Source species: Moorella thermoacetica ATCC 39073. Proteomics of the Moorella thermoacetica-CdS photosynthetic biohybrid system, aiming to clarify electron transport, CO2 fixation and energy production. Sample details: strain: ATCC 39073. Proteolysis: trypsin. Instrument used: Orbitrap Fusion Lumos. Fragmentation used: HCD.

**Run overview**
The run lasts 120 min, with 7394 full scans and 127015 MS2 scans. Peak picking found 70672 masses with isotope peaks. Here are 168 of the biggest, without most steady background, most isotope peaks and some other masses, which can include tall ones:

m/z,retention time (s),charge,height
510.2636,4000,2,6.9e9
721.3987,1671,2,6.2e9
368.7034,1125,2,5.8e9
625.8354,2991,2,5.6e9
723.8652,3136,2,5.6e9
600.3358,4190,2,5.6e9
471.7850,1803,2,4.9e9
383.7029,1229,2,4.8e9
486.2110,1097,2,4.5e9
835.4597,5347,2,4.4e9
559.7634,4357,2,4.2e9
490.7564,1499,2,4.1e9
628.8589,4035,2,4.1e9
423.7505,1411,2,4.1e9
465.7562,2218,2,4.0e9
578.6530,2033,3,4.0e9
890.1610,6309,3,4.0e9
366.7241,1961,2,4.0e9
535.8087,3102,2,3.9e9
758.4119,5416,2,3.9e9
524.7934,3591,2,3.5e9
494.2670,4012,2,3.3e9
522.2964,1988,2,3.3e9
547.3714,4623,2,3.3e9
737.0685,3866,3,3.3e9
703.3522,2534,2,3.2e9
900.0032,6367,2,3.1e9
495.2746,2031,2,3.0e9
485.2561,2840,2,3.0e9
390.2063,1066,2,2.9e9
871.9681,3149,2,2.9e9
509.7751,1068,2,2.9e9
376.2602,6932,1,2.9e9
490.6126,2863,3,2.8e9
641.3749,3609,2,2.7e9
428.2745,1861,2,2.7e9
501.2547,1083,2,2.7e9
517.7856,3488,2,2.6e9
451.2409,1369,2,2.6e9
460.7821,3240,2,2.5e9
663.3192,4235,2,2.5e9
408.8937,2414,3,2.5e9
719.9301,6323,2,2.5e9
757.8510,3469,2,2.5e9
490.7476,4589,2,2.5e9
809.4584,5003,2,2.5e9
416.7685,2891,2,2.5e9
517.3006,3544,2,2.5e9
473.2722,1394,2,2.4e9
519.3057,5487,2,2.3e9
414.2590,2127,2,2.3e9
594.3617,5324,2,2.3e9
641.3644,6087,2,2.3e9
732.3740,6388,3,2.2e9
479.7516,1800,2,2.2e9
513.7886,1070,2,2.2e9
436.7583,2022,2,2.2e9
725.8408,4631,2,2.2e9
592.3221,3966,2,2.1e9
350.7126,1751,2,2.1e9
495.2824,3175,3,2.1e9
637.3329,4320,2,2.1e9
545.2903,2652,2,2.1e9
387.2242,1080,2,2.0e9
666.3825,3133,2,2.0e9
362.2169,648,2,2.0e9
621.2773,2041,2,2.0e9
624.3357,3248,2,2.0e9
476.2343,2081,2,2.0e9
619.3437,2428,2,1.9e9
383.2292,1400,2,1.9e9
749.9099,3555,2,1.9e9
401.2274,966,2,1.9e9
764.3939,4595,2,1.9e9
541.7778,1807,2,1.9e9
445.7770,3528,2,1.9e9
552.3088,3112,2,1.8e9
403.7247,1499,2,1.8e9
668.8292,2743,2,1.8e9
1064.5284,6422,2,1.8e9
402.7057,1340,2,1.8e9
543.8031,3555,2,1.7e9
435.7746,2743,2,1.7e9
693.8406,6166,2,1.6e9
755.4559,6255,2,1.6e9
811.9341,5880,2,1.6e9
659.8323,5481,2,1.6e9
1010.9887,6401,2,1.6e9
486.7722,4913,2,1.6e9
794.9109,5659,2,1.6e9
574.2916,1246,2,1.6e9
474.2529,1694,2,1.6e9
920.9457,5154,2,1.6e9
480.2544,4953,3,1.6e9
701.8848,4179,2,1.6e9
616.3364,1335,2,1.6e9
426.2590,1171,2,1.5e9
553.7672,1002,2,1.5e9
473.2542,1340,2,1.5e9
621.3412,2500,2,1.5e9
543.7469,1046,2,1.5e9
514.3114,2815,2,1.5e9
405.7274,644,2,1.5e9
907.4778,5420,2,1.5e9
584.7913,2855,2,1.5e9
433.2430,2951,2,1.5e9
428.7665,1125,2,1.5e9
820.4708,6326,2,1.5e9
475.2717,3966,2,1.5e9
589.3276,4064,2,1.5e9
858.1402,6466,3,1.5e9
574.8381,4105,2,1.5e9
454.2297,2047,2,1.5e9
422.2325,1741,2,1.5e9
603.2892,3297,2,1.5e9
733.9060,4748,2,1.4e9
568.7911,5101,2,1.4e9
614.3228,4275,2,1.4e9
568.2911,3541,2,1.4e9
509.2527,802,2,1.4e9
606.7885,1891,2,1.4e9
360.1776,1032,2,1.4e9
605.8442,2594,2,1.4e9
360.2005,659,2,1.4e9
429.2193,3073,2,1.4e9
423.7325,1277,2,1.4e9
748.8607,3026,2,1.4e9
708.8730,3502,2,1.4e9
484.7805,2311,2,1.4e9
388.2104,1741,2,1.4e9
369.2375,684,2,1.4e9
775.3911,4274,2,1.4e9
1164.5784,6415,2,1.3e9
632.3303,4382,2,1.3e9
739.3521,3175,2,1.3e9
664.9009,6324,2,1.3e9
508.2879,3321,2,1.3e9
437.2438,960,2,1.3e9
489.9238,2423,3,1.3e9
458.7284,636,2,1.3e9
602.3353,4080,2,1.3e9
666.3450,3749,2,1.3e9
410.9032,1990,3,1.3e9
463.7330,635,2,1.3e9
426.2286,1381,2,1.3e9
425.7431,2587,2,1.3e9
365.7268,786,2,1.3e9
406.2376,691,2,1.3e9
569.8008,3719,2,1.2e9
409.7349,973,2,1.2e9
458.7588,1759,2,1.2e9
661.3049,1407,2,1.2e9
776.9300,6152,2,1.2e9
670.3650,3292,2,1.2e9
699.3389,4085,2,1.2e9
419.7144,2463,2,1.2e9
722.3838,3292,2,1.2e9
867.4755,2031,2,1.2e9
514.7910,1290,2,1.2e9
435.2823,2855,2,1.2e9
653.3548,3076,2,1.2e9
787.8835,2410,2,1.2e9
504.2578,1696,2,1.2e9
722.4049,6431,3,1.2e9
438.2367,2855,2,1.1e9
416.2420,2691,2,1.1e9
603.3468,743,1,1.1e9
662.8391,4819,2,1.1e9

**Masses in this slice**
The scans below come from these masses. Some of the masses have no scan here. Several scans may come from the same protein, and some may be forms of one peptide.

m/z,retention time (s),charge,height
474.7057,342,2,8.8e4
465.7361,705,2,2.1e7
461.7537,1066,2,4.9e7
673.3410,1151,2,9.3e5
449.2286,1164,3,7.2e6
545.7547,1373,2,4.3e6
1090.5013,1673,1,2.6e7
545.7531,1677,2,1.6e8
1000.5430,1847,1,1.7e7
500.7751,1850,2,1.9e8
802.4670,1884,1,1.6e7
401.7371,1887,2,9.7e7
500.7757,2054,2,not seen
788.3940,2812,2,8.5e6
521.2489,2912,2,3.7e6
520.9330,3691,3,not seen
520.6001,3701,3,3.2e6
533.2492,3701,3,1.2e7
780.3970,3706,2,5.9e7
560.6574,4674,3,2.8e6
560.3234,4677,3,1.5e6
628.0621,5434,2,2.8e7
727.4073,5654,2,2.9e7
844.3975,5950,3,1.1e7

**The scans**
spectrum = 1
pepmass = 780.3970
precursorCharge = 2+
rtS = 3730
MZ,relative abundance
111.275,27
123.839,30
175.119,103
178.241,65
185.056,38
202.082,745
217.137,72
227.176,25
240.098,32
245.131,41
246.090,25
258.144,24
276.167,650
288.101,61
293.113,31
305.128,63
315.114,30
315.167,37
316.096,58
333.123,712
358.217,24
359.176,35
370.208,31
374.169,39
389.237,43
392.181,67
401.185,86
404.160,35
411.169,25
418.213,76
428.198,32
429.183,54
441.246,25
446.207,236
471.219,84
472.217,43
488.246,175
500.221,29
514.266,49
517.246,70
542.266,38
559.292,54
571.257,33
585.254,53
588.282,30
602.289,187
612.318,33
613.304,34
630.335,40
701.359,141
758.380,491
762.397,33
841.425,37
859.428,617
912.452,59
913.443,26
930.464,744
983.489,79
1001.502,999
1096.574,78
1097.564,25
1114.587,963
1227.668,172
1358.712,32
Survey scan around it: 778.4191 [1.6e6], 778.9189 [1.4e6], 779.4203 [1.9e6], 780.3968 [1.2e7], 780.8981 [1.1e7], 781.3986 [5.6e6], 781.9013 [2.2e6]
Peptide: SNMILAATGVNPDTR
Estimated probability: 99%
Other possibilities: none found
Protein: Small ribosomal subunit protein uS13 (rpsM, Q2RFS3)
Marked peaks: y(1) (175.12), b(2)-NH3 (185.06), b(2) (202.08), internal MI-CO (217.14), internal IL (227.18), internal MI (245.13), internal NM (246.09), internal TGV (258.14), y(2) (276.17), a(3) (305.13), b(3)-H2O (315.11), b(3)-NH3 (316.10), b(3) (333.12), internal MIL (358.22), internal NMI (359.18), y(3)-NH3 (374.17), a(4) (418.21), b(4)-H2O (428.20), b(4)-NH3 (429.18), b(4) (446.21), y(4)-NH3 (471.22), y(4) (488.25), b(5)-NH3 (542.27), b(5) (559.29), y(5) (602.29), b(6)-H2O (612.32), b(6)-NH3 (613.30), b(6) (630.34), b(7) (701.36), y(7) (758.38), b(9)-H2O (841.43), b(9) (859.43), y(9)-H2O (912.45), y(9)-NH3 (913.44), y(9) (930.46), y(10)-H2O (983.49), y(10) (1001.50), y(11)-H2O (1096.57), y(11)-NH3 (1097.56), y(11) (1114.59), y(12) (1227.67), y(13) (1358.71)

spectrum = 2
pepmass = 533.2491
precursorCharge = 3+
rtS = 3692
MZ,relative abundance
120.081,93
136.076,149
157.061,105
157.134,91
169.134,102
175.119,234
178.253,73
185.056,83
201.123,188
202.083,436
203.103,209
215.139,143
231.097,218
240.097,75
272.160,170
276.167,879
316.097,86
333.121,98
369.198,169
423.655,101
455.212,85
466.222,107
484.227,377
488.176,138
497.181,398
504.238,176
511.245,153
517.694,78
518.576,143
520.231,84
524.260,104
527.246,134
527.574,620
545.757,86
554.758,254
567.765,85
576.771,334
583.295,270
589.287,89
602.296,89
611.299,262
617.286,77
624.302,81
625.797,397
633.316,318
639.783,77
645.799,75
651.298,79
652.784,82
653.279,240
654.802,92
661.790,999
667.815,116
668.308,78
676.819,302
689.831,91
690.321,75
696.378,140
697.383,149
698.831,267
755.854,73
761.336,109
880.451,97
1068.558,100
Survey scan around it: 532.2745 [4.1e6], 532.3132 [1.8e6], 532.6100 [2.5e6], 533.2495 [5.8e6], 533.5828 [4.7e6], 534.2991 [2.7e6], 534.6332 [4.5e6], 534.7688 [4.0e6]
Compared with scan 1, this peptide measures about 37.95 Da heavier. Shared peaks include that scan's b(2), b(3), y(1) and y(2).
Peptide: SNMILAATGVNPDTR, carrying a calcium ion in place of two protons (+37.947 Da) at an undetermined site
Estimated probability: 90%
Other possibilities: none found
Protein: Small ribosomal subunit protein uS13 (rpsM, Q2RFS3)
Marked peaks: y(1) (175.12), b(2)-NH3 (185.06), b(2) (202.08), y(2) (276.17), b(3)-NH3 (316.10), b(3) (333.12), y(13)+++ (466.22), y(14)+++ (504.24), y(10)++ (520.23), prec-H2O+++ (527.25), prec-NH3+++ (527.57), y(11)-H2O++ (567.77), y(11)++ (576.77), y(12)-H2O++ (624.30), y(12)++ (633.32), y(13)-H2O++ (689.83), y(13)-NH3++ (690.32), y(13)++ (698.83), y(14)++ (755.85)

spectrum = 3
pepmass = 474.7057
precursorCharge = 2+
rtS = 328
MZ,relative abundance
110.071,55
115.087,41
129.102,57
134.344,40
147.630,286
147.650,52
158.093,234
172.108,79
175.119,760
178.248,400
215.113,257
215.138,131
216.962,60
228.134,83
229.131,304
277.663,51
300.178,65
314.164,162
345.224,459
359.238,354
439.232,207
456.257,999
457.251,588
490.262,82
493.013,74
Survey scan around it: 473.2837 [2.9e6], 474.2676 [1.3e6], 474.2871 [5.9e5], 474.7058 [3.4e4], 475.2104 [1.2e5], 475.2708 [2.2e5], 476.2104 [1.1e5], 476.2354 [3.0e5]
Peptide: unassigned

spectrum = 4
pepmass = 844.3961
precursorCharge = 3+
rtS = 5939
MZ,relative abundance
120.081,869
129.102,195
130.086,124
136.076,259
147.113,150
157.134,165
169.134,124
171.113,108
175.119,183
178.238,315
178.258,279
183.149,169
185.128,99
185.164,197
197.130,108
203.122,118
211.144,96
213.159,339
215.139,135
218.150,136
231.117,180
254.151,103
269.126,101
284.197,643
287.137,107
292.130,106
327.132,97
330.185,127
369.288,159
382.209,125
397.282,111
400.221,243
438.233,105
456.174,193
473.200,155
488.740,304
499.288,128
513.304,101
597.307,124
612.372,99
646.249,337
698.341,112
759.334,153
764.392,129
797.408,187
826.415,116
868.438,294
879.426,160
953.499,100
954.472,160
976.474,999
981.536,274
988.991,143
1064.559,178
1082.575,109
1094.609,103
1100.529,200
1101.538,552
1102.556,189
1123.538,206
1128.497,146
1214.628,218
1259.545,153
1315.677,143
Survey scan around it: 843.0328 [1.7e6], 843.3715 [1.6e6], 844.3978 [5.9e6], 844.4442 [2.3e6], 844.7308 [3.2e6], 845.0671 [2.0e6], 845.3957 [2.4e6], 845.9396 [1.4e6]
Peptide: no peptide assigned

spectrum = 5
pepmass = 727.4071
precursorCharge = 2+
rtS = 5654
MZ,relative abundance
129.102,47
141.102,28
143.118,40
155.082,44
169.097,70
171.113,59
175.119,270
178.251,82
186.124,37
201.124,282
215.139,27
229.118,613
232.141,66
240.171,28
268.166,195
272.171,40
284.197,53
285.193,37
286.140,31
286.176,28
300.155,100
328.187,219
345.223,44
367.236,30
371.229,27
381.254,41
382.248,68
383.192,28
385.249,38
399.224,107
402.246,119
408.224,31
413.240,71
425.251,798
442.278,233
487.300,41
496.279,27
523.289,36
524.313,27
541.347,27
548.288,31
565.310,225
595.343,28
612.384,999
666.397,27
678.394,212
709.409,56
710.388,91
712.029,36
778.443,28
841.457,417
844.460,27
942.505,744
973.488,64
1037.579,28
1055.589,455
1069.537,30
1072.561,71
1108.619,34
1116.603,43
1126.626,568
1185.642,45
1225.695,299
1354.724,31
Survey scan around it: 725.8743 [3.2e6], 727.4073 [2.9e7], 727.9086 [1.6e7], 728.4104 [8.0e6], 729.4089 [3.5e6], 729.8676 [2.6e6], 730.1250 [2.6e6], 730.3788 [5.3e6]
Peptide: VEVALTYIYGIGR
Estimated probability: 99%
Other possibilities: none found
Protein: Small ribosomal subunit protein uS13 (rpsM, Q2RFS3)
Marked peaks: internal VA-CO (143.12), internal VA (171.11), y(1) (175.12), a(2) (201.12), internal LT (215.14), b(2) (229.12), y(2) (232.14), internal ALT-H2O (268.17), internal VAL (284.20), internal ALT (286.18), internal EVA (300.16), b(3) (328.19), y(3) (345.22), a(4) (371.23), b(4) (399.22), y(4) (402.25), internal EVAL (413.24), y(5)-NH3 (548.29), y(5) (565.31), b(6)-H2O (595.34), y(6) (678.39), y(7) (841.46), y(8) (942.51), y(9)-H2O (1037.58), y(9) (1055.59), y(10)-H2O (1108.62), y(10) (1126.63), y(11) (1225.70)

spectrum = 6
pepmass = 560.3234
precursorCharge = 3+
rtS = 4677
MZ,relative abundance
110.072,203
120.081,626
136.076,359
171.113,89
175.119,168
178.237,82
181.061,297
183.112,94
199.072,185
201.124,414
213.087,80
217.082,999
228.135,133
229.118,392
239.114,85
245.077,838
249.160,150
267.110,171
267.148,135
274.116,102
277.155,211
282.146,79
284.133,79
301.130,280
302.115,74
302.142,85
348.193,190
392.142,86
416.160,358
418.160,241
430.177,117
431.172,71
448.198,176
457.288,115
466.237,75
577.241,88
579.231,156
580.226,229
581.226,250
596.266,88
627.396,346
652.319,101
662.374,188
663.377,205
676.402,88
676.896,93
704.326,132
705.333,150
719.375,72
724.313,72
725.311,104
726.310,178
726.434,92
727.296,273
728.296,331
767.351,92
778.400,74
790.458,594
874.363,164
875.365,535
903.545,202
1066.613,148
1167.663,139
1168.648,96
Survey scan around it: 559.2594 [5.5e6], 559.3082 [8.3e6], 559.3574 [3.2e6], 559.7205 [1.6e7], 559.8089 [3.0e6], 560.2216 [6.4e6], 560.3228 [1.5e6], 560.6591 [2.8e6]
Against scan 5, the neutral mass is about 225.15 Da heavier. The peaks in common include scan 5's b(2). Moved by the same mass: that scan's y(2) to 457.29 (y(4) here), y(4) to 627.40 (y(6) here), y(5) to 790.46 (y(7) here), y(6) to 903.55 (y(8) here), y(7) to 1066.61 (y(9) here).
Peptide: VEVALTYIYGIGRPK
Estimated probability: 99%
Other possibilities: none found
Protein: Small ribosomal subunit protein uS13 (rpsM, Q2RFS3)
Marked peaks: immonium Y (136.08), a(2) (201.12), internal GIG (228.14), b(2) (229.12), y(4) (457.29), y(6) (627.40), y(12)++ (676.40), y(7) (790.46), y(8) (903.55), y(9) (1066.61), y(10) (1167.66)

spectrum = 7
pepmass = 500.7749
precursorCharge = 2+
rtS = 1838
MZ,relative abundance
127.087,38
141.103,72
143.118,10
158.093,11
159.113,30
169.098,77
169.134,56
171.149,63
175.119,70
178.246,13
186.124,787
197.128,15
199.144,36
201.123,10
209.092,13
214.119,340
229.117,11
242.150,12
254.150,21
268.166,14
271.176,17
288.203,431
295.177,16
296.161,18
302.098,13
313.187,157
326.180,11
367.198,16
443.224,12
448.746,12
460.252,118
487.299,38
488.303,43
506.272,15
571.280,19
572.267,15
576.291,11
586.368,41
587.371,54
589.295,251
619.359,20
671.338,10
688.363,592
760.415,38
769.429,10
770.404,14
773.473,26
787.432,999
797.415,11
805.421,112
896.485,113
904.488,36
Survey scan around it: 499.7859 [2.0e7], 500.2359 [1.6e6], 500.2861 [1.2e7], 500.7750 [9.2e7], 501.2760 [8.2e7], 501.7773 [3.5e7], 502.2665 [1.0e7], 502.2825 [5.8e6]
Peptide: NVVVEGDLR
Estimated probability: 99%
Other possibilities: none found
Protein: Small ribosomal subunit protein uS13 (rpsM, Q2RFS3)
Marked peaks: y(1)-NH3 (158.09), internal VV-CO (171.15), y(1) (175.12), a(2) (186.12), internal VV (199.14), internal VE-CO (201.12), b(2) (214.12), internal VE (229.12), y(2)-NH3 (271.18), y(2) (288.20), b(3)-H2O (295.18), b(3)-NH3 (296.16), internal EGD (302.10), b(3) (313.19), y(4)-NH3 (443.22), y(4) (460.25), y(5)-H2O (571.28), y(5)-NH3 (572.27), y(5) (589.30), y(6)-NH3 (671.34), y(6) (688.36), y(7)-H2O (769.43), y(7)-NH3 (770.40), y(7) (787.43)

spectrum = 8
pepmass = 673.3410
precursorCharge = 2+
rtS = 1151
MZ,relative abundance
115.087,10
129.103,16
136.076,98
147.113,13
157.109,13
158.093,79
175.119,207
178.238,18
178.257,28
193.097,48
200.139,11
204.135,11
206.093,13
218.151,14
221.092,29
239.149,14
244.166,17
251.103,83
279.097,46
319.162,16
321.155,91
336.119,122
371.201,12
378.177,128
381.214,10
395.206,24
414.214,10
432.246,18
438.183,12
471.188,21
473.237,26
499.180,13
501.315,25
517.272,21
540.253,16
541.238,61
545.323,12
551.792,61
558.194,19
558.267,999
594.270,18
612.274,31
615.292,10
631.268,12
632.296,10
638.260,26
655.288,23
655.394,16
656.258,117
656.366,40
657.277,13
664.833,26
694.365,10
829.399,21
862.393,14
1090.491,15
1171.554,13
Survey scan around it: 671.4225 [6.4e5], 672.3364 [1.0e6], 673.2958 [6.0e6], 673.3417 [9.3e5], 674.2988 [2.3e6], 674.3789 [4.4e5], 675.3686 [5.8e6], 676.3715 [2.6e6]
Peptide: VRDLTEDEVNR
Estimated probability: 99%
Other possibilities: none found
Protein: Small ribosomal subunit protein uS13 (rpsM, Q2RFS3)
Marked peaks: y(1)-H2O (157.11), y(1)-NH3 (158.09), y(1) (175.12), b(2)-NH3 (239.15), b(3) (371.20), y(4) (517.27), y(10)-NH3++ (615.29), y(5) (632.30), prec-NH3++ (664.83), b(7) (829.40), y(7) (862.39), y(9) (1090.49), b(10) (1171.55)

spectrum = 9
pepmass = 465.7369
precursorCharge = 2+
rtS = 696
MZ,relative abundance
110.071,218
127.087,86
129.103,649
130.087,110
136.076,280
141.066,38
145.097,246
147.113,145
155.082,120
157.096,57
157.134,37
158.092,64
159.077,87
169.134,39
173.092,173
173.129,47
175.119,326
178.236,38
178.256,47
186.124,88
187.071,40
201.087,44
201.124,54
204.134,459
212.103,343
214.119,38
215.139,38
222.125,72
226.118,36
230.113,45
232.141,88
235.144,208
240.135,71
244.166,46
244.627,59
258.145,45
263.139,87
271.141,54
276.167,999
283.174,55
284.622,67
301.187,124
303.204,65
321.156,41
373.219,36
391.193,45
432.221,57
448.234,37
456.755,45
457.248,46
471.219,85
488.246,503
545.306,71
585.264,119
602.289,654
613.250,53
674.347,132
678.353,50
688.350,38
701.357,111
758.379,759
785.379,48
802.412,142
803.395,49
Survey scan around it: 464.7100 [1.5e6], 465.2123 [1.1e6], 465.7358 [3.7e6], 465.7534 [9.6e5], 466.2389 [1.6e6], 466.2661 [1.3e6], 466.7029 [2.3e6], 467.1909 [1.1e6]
Relative to scan 1, the neutral mass is about 629.32 Da lighter. The peaks in common include that scan's y(1), y(2), y(4), y(5) and y(7). Shifted by that mass: scan 1's b(9) to 230.11 (b(3) here).
Peptide: ATGVNPDTR
Estimated probability: 99%
Other possibilities: none found
Protein: Small ribosomal subunit protein uS13 (rpsM, Q2RFS3)
Marked peaks: internal GV-CO (129.10), internal TG-H2O (141.07), a(2) (145.10), b(2)-H2O (155.08), internal GV (157.10), y(1)-NH3 (158.09), internal TG (159.08), b(2) (173.09), y(1) (175.12), internal VN-CO (186.12), b(3)-H2O (212.10), internal VN (214.12), b(3) (230.11), internal TGV-H2O (240.14), y(4)++ (244.63), internal TGV (258.15), internal GVN (271.14), y(2) (276.17), y(3) (391.19), y(4)-NH3 (471.22), y(4) (488.25), y(5)-NH3 (585.26), y(5) (602.29), y(6) (701.36), y(7) (758.38)

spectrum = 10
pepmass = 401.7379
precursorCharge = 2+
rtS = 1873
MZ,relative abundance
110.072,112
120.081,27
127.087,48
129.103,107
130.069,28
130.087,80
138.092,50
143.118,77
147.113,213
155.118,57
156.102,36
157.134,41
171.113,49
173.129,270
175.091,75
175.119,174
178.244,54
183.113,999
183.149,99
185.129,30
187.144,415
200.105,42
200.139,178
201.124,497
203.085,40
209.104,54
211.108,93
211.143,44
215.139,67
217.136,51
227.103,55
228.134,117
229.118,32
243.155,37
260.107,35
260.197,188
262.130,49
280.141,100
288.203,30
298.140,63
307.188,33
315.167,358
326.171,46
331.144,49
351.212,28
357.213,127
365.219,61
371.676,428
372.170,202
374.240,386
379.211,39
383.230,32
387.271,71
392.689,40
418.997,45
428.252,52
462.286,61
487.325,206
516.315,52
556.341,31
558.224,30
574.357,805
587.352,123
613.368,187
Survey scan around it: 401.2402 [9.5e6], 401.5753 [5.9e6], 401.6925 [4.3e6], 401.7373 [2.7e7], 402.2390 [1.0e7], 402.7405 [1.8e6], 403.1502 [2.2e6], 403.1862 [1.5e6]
Peptide: EVSLNIK
Estimated probability: 99%
Other possibilities: none found
Protein: Small ribosomal subunit protein uS13 (rpsM, Q2RFS3)
Marked peaks: y(1)-H2O (129.10), y(1)-NH3 (130.09), y(1) (147.11), a(2) (201.12), b(2)-H2O (211.11), b(2) (229.12), y(2) (260.20), b(3)-H2O (298.14), internal SLN (315.17), y(3)-NH3 (357.21), y(3) (374.24), internal SLNI (428.25), y(4) (487.33), y(5)-H2O (556.34), y(5) (574.36)

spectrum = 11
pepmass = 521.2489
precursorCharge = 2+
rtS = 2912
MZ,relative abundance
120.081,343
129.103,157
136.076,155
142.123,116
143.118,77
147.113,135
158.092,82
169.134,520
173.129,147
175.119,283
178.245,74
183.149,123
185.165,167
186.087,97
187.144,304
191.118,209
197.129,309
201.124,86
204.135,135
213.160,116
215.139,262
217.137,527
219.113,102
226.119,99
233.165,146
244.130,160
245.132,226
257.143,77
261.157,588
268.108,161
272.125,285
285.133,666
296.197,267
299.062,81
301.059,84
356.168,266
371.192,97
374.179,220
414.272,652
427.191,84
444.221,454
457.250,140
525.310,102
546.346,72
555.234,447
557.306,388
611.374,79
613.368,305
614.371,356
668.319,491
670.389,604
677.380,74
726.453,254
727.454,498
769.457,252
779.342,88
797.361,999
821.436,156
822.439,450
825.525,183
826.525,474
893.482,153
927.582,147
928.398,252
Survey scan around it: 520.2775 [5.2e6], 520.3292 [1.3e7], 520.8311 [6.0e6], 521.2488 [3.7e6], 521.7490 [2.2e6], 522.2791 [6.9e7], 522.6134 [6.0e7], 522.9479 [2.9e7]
Peptide: LMEIGC[Carbamidomethyl]YR
Estimated probability: 99%
Other possibilities: none found
Protein: Small ribosomal subunit protein uS13 (rpsM, Q2RFS3)
Marked peaks: immonium Y (136.08), y(1)-NH3 (158.09), y(1) (175.12), a(2) (217.14), b(2) (245.13), b(3)-H2O (356.17), b(3) (374.18), y(4) (555.23), y(5) (668.32), y(6) (797.36), y(7) (928.40)
Apparently also in the isolation window: LTVLAQPLGK, 2+, precursor 520.33. Ions: y(1) (147.11), y(2) (204.14), b(2) (215.14), y(4) (414.27), y(6) (613.37), y(7) (726.45), y(8) (825.53)

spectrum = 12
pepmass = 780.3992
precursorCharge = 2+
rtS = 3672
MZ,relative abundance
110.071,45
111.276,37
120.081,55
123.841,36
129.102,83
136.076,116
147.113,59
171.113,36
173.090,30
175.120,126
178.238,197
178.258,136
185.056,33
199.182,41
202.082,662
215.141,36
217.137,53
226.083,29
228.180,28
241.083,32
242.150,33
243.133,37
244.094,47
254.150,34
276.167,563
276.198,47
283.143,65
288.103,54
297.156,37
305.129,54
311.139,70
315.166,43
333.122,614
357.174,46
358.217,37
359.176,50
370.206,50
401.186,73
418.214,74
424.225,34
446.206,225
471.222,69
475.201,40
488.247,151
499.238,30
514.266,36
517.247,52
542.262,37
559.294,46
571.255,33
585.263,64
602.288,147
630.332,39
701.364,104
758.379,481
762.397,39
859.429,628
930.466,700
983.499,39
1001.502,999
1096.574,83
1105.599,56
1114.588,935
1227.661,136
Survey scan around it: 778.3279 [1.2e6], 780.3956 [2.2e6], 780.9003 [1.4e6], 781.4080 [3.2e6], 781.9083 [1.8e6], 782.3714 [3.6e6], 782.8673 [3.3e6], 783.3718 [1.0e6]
Same precursor as scan 1. Recurring here: scan 1's y(2), y(4), y(5), y(7), y(9), y(10), y(11) and y(12).
Peptide: SNMILAATGVNPDTR
Estimated probability: 99%
Other possibilities: none found
Protein: Small ribosomal subunit protein uS13 (rpsM, Q2RFS3)
Marked peaks: y(1) (175.12), b(2)-NH3 (185.06), b(2) (202.08), y(2) (276.17), a(3) (305.13), b(3) (333.12), internal MIL (358.22), internal NMI (359.18), a(4) (418.21), b(4) (446.21), y(4)-NH3 (471.22), y(4) (488.25), b(5)-NH3 (542.26), b(5) (559.29), y(5)-NH3 (585.26), y(5) (602.29), b(6) (630.33), b(7) (701.36), y(7) (758.38), b(9) (859.43), y(9) (930.47), y(10)-H2O (983.50), y(10) (1001.50), y(11)-H2O (1096.57), y(11) (1114.59), y(12) (1227.66)

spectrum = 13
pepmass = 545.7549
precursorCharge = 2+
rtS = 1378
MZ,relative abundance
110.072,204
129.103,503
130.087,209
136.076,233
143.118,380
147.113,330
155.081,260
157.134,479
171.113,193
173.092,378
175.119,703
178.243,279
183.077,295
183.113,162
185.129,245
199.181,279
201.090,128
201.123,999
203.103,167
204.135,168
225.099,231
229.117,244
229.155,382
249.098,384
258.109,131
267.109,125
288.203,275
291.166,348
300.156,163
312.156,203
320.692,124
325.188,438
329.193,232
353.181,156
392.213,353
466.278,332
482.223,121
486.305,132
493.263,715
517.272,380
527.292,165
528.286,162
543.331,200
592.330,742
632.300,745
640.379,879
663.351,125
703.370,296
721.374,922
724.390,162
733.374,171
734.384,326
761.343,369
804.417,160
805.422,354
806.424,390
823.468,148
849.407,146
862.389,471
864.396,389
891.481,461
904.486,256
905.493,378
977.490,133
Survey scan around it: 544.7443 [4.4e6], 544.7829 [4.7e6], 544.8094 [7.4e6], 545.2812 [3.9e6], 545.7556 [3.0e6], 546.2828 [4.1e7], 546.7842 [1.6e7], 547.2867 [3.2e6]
Compared with scan 8, this peptide measures about 255.17 Da lighter. Shared peaks include that scan's y(1), y(4), y(5) and y(7).
Peptide: DLTEDEVNR
Estimated probability: 99%
Other possibilities: none found
Protein: Small ribosomal subunit protein uS13 (rpsM, Q2RFS3)
Marked peaks: y(1) (175.12), a(2) (201.12), b(2) (229.12), b(3)-H2O (312.16), y(4) (517.27), y(5) (632.30), y(6) (761.34), y(7) (862.39)
Apparently also in the isolation window: EAGLEVTTSGK, 2+, precursor 546.28. Ions: y(1) (147.11), y(2) (204.14), b(3) (258.11), y(3) (291.17), y(4) (392.21), y(5) (493.26), y(6) (592.33), y(7) (721.37), y(9) (891.48)

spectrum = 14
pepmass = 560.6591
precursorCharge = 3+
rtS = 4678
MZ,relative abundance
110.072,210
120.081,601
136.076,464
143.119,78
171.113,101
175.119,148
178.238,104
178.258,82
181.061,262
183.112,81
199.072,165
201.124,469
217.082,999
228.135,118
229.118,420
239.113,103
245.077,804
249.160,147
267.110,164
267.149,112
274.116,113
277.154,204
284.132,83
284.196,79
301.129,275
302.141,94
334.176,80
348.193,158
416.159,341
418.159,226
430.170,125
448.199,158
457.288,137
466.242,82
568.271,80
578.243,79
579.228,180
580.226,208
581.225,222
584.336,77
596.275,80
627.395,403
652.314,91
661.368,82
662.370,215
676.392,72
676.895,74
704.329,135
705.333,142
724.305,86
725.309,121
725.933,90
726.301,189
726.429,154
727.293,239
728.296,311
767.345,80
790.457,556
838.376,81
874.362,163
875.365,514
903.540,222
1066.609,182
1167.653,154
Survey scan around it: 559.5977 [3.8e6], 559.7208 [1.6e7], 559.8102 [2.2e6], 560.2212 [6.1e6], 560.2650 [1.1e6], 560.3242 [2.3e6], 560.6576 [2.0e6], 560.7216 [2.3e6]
Peptide: VEVALTYIYGIGRPK at M+1
Estimated probability: 99%
Other possibilities: none found
Protein: Small ribosomal subunit protein uS13 (rpsM, Q2RFS3)
Marked peaks: immonium Y (136.08), a(2) (201.12), internal GIG (228.14), b(2) (229.12), internal VAL (284.20), internal IYG (334.18), y(4) (457.29), y(10)++ (584.34), y(6) (627.40), y(12)++ (676.39), y(12)++ 13C (676.90), y(13)++ (725.93), y(13)++ 13C (726.43), y(7) (790.46), y(8) (903.54), y(9) (1066.61), y(10) (1167.65)

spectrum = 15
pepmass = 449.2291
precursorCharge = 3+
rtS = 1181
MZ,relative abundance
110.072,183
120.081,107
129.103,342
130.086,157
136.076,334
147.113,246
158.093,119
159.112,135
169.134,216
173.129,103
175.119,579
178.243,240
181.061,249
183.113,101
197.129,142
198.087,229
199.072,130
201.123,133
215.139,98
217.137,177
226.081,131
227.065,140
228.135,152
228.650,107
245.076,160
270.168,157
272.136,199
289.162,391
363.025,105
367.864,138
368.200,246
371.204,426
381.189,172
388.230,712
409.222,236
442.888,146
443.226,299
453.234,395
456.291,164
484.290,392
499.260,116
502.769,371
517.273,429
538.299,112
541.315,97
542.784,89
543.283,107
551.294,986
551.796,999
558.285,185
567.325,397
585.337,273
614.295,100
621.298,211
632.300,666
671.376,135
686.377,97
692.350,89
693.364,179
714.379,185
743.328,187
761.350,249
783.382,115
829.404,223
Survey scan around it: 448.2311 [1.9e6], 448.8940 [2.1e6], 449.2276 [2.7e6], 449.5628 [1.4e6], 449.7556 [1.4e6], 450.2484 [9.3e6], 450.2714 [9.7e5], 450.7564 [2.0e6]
The same neutral mass as scan 8, in a different charge state. Shared peaks include that scan's b(3), b(7), y(1), y(4) and y(5).
Peptide: VRDLTEDEVNR
Estimated probability: 99%
Other possibilities: none found
Protein: Small ribosomal subunit protein uS13 (rpsM, Q2RFS3)
Marked peaks: b(2)-NH3++ (120.08), y(1)-NH3 (158.09), y(1) (175.12), y(2)-NH3 (272.14), y(2) (289.16), b(3) (371.20), y(3) (388.23), prec-H2O+++ (443.23), a(4) (456.29), b(4) (484.29), y(4)-H2O (499.26), y(4) (517.27), b(5)-H2O (567.33), b(5) (585.34), y(5)-H2O (614.30), y(5) (632.30), b(6) (714.38), y(6)-H2O (743.33), y(6) (761.35), b(7) (829.40)

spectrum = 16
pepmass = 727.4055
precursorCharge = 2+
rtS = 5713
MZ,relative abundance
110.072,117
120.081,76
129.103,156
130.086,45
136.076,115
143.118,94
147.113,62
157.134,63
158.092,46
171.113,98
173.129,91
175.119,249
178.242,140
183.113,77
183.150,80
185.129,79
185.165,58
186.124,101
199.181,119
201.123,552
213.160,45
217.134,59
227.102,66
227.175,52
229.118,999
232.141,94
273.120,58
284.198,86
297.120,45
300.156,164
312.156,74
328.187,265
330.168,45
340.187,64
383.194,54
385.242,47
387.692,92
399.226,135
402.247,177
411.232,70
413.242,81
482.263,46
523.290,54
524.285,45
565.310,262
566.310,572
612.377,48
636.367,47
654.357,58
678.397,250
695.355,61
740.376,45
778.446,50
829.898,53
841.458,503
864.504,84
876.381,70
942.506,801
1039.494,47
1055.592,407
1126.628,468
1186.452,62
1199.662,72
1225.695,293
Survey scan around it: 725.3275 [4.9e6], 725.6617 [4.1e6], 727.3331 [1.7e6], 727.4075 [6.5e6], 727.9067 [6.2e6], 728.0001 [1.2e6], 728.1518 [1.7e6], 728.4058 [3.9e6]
The same precursor as scan 5. Recurring here: that scan's y(4), y(5), y(6), y(7), y(8), y(9), y(10) and y(11).
Peptide: VEVALTYIYGIGR
Estimated probability: 99%
Other possibilities: none found
Protein: Small ribosomal subunit protein uS13 (rpsM, Q2RFS3)
Marked peaks: immonium Y (136.08), internal VA-CO (143.12), internal AL-CO (157.13), y(1)-NH3 (158.09), internal VA (171.11), y(1) (175.12), internal AL (185.13), a(2) (201.12), b(2) (229.12), y(2) (232.14), internal VAL (284.20), internal EVA (300.16), b(3) (328.19), internal VALT (385.24), b(4) (399.23), y(4) (402.25), internal EVAL (413.24), y(5) (565.31), y(6) (678.40), y(7) (841.46), y(8) (942.51), y(9) (1055.59), y(10) (1126.63), y(11) (1225.70)

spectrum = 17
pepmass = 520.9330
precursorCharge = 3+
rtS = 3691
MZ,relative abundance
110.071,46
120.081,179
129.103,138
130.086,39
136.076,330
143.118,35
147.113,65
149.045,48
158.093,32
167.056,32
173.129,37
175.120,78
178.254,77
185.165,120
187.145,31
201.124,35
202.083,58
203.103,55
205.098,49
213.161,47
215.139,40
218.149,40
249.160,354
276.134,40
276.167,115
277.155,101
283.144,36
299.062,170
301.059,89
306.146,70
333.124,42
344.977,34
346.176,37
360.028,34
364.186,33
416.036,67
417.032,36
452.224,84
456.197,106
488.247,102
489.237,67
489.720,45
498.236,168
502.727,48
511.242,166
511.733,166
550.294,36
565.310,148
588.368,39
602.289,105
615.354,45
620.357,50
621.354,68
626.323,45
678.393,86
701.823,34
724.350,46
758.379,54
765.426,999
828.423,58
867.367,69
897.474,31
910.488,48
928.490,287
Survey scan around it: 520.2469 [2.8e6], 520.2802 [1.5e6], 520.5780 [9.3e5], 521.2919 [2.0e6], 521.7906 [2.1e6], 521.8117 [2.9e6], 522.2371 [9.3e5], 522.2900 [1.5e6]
Peptide: SNMILAATGVNPDTR at M+1
Estimated probability: 80%
Other possibilities: something else (prob. 20%)
Protein: Small ribosomal subunit protein uS13 (rpsM, Q2RFS3), if the peptide is right
Marked peaks: y(1)-NH3 (158.09), y(1) (175.12), b(2) (202.08), y(2) (276.17), b(3) (333.12), y(4) (488.25), y(5) (602.29), y(7) (758.38)

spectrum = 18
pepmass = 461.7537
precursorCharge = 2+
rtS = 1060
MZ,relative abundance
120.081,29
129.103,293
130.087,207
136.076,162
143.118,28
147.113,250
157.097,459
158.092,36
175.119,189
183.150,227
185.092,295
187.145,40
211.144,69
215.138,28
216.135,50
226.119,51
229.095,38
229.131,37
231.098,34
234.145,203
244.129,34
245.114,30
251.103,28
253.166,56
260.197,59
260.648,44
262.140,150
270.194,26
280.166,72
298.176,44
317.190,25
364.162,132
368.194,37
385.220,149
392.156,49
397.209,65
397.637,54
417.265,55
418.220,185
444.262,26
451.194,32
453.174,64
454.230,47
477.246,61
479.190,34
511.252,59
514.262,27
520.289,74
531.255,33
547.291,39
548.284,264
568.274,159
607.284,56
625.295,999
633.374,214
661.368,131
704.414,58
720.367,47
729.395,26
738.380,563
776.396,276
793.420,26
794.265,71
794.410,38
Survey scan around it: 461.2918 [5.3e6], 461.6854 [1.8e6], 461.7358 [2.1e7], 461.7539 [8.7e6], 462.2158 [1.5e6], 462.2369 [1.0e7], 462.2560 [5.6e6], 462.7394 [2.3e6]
Peptide: LRDYIDK
Estimated probability: 99%
Other possibilities: none found
Protein: Small ribosomal subunit protein uS13 (rpsM, Q2RFS3)
Marked peaks: y(1)-H2O (129.10), y(1)-NH3 (130.09), immonium Y (136.08), y(1) (147.11), y(2)-H2O (244.13), y(2)-NH3 (245.11), b(2)-NH3 (253.17), y(2) (262.14), b(2) (270.19), b(3)-NH3 (368.19), b(3) (385.22), a(4) (520.29), b(4)-NH3 (531.26), b(4) (548.28), a(5) (633.37), b(5) (661.37), b(6) (776.40)

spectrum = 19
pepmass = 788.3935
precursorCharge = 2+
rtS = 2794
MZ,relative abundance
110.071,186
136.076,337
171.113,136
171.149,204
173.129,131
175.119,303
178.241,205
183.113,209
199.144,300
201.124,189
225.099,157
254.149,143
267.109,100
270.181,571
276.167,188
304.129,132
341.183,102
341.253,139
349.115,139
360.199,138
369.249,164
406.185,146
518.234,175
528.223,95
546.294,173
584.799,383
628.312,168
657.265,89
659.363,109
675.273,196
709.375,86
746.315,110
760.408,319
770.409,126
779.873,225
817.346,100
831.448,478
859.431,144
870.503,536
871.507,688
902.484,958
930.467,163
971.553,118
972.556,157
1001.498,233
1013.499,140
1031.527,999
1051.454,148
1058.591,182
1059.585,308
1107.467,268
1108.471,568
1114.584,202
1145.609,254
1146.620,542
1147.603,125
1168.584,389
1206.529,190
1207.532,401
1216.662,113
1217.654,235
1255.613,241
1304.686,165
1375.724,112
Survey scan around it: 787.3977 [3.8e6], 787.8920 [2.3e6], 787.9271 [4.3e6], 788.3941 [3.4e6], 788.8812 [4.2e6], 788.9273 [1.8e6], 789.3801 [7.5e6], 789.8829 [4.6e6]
Compared with scan 12, this peptide measures about 15.99 Da heavier. Recurring here: that scan's y(1), y(2), y(9), y(10) and y(11). Moved by the same mass: scan 12's b(3) to 349.12.
Peptide: SNM[Oxidation]ILAATGVNPDTR
Estimated probability: 85%
Other possibilities: VVAVVGGGNVAMDC[Carbamidomethyl]AR at M+1 (prob. 5%)
Different peptides fit this precursor.
Protein: Small ribosomal subunit protein uS13 (rpsM, Q2RFS3)
Marked peaks under the best match: y(1) (175.12), y(2) (276.17), b(3) (349.12), b(6)-H2O (628.31), prec-NH3++ (779.87), y(8) (859.43), y(9) (930.47), y(10) (1001.50), y(11) (1114.58), b(12)-NH3 (1168.58)

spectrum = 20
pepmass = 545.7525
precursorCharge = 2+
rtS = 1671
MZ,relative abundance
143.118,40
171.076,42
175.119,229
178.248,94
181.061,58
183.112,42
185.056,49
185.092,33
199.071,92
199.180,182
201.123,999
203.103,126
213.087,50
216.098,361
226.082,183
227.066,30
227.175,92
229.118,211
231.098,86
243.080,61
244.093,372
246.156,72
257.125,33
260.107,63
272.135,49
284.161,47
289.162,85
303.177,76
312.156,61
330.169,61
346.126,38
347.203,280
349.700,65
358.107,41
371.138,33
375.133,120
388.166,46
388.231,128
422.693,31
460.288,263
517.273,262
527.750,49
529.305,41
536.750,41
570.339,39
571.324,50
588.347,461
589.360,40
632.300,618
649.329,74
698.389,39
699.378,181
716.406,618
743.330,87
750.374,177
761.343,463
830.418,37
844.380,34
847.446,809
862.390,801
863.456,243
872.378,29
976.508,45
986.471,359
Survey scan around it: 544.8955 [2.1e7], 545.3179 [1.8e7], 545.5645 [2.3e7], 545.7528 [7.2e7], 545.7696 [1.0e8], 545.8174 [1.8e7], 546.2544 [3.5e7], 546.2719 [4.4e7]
The same precursor as scan 13, but 5 min later. The peaks in common include that scan's b(2), y(1), y(4), y(5), y(6) and y(7).
Peptide: DLTEDEVNR
Estimated probability: 99%
Other possibilities: none found
Protein: Small ribosomal subunit protein uS13 (rpsM, Q2RFS3)
Marked peaks: y(1) (175.12), a(2) (201.12), b(2) (229.12), y(2)-NH3 (272.14), y(2) (289.16), b(3)-H2O (312.16), b(3) (330.17), internal TED (346.13), y(3) (388.23), y(7)-H2O++ (422.69), y(4) (517.27), prec-H2O++ (536.75), y(5) (632.30), y(6)-H2O (743.33), y(6) (761.34), y(7)-H2O (844.38), y(7) (862.39)
Apparently also in the isolation window: NEMQQITAR, 2+, precursor 545.77. Ions: b(2) (244.09), y(2) (246.16), y(3) (347.20), b(3) (375.13), y(4) (460.29), y(5) (588.35), y(6) (716.41), y(7) (847.45)

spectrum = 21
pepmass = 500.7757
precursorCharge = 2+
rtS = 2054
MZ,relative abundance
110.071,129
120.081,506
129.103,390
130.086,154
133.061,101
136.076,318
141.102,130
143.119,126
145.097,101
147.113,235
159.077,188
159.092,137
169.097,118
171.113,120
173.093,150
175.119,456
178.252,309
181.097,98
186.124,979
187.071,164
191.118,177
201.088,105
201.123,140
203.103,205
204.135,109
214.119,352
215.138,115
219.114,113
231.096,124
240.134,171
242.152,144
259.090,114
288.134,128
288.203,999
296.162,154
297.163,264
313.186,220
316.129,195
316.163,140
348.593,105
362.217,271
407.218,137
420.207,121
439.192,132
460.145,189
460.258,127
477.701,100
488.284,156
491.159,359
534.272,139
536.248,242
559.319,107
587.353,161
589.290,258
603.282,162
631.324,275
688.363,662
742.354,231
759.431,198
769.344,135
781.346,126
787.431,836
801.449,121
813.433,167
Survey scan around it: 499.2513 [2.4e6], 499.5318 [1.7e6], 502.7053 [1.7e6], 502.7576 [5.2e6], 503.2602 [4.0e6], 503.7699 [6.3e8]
Same precursor as scan 7, but 4 min later. Shared peaks include that scan's b(2), b(3), y(1), y(2), y(5), y(6) and y(7).
Peptide: NVVVEGDLR
Estimated probability: 99%
Other possibilities: none found
Protein: Small ribosomal subunit protein uS13 (rpsM, Q2RFS3)
Marked peaks: y(1) (175.12), a(2) (186.12), b(2) (214.12), y(2) (288.20), b(3)-NH3 (296.16), b(3) (313.19), y(5) (589.29), y(6) (688.36), y(7) (787.43)

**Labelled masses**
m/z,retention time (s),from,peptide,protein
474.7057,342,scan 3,unknown,-
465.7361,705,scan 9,ATGVNPDTR,rpsM
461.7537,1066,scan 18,LRDYIDK,rpsM
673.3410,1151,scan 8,VRDLTEDEVNR,rpsM
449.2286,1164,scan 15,VRDLTEDEVNR,rpsM
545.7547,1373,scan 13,DLTEDEVNR,rpsM
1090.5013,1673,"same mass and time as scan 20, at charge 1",DLTEDEVNR,rpsM
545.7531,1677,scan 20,DLTEDEVNR,rpsM
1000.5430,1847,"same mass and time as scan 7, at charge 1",NVVVEGDLR,rpsM
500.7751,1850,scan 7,NVVVEGDLR,rpsM
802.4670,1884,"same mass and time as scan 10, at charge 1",EVSLNIK,rpsM
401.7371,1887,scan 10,EVSLNIK,rpsM
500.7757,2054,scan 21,NVVVEGDLR,rpsM
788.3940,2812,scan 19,SNM[Oxidation]ILAATGVNPDTR,rpsM
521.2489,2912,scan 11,LMEIGC[Carbamidomethyl]YR,rpsM
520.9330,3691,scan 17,SNMILAATGVNPDTR at M+1 (uncertain),"rpsM, if the peptide is right"
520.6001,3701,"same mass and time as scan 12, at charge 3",SNMILAATGVNPDTR,rpsM
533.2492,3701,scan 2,"SNMILAATGVNPDTR plus a calcium ion in place of two protons (+37.947 Da), site not determined",rpsM
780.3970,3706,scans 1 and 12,SNMILAATGVNPDTR,rpsM
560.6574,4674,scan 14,VEVALTYIYGIGRPK at M+1,rpsM
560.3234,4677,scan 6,VEVALTYIYGIGRPK,rpsM
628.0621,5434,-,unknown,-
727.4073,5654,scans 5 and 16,VEVALTYIYGIGR,rpsM
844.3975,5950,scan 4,unknown,-

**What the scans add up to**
- Scans 1, 2, 5, 6, 7, 8, 9, 10, 11, 12, 13, 14, 15, 16, 18, 19, 20 and 21: 10 peptides of Small ribosomal subunit protein uS13 (rpsM, Q2RFS3). These scans cover residues 15-71, 73-79 and 81-88 of its 123 residues. Scan 17 may belong here too.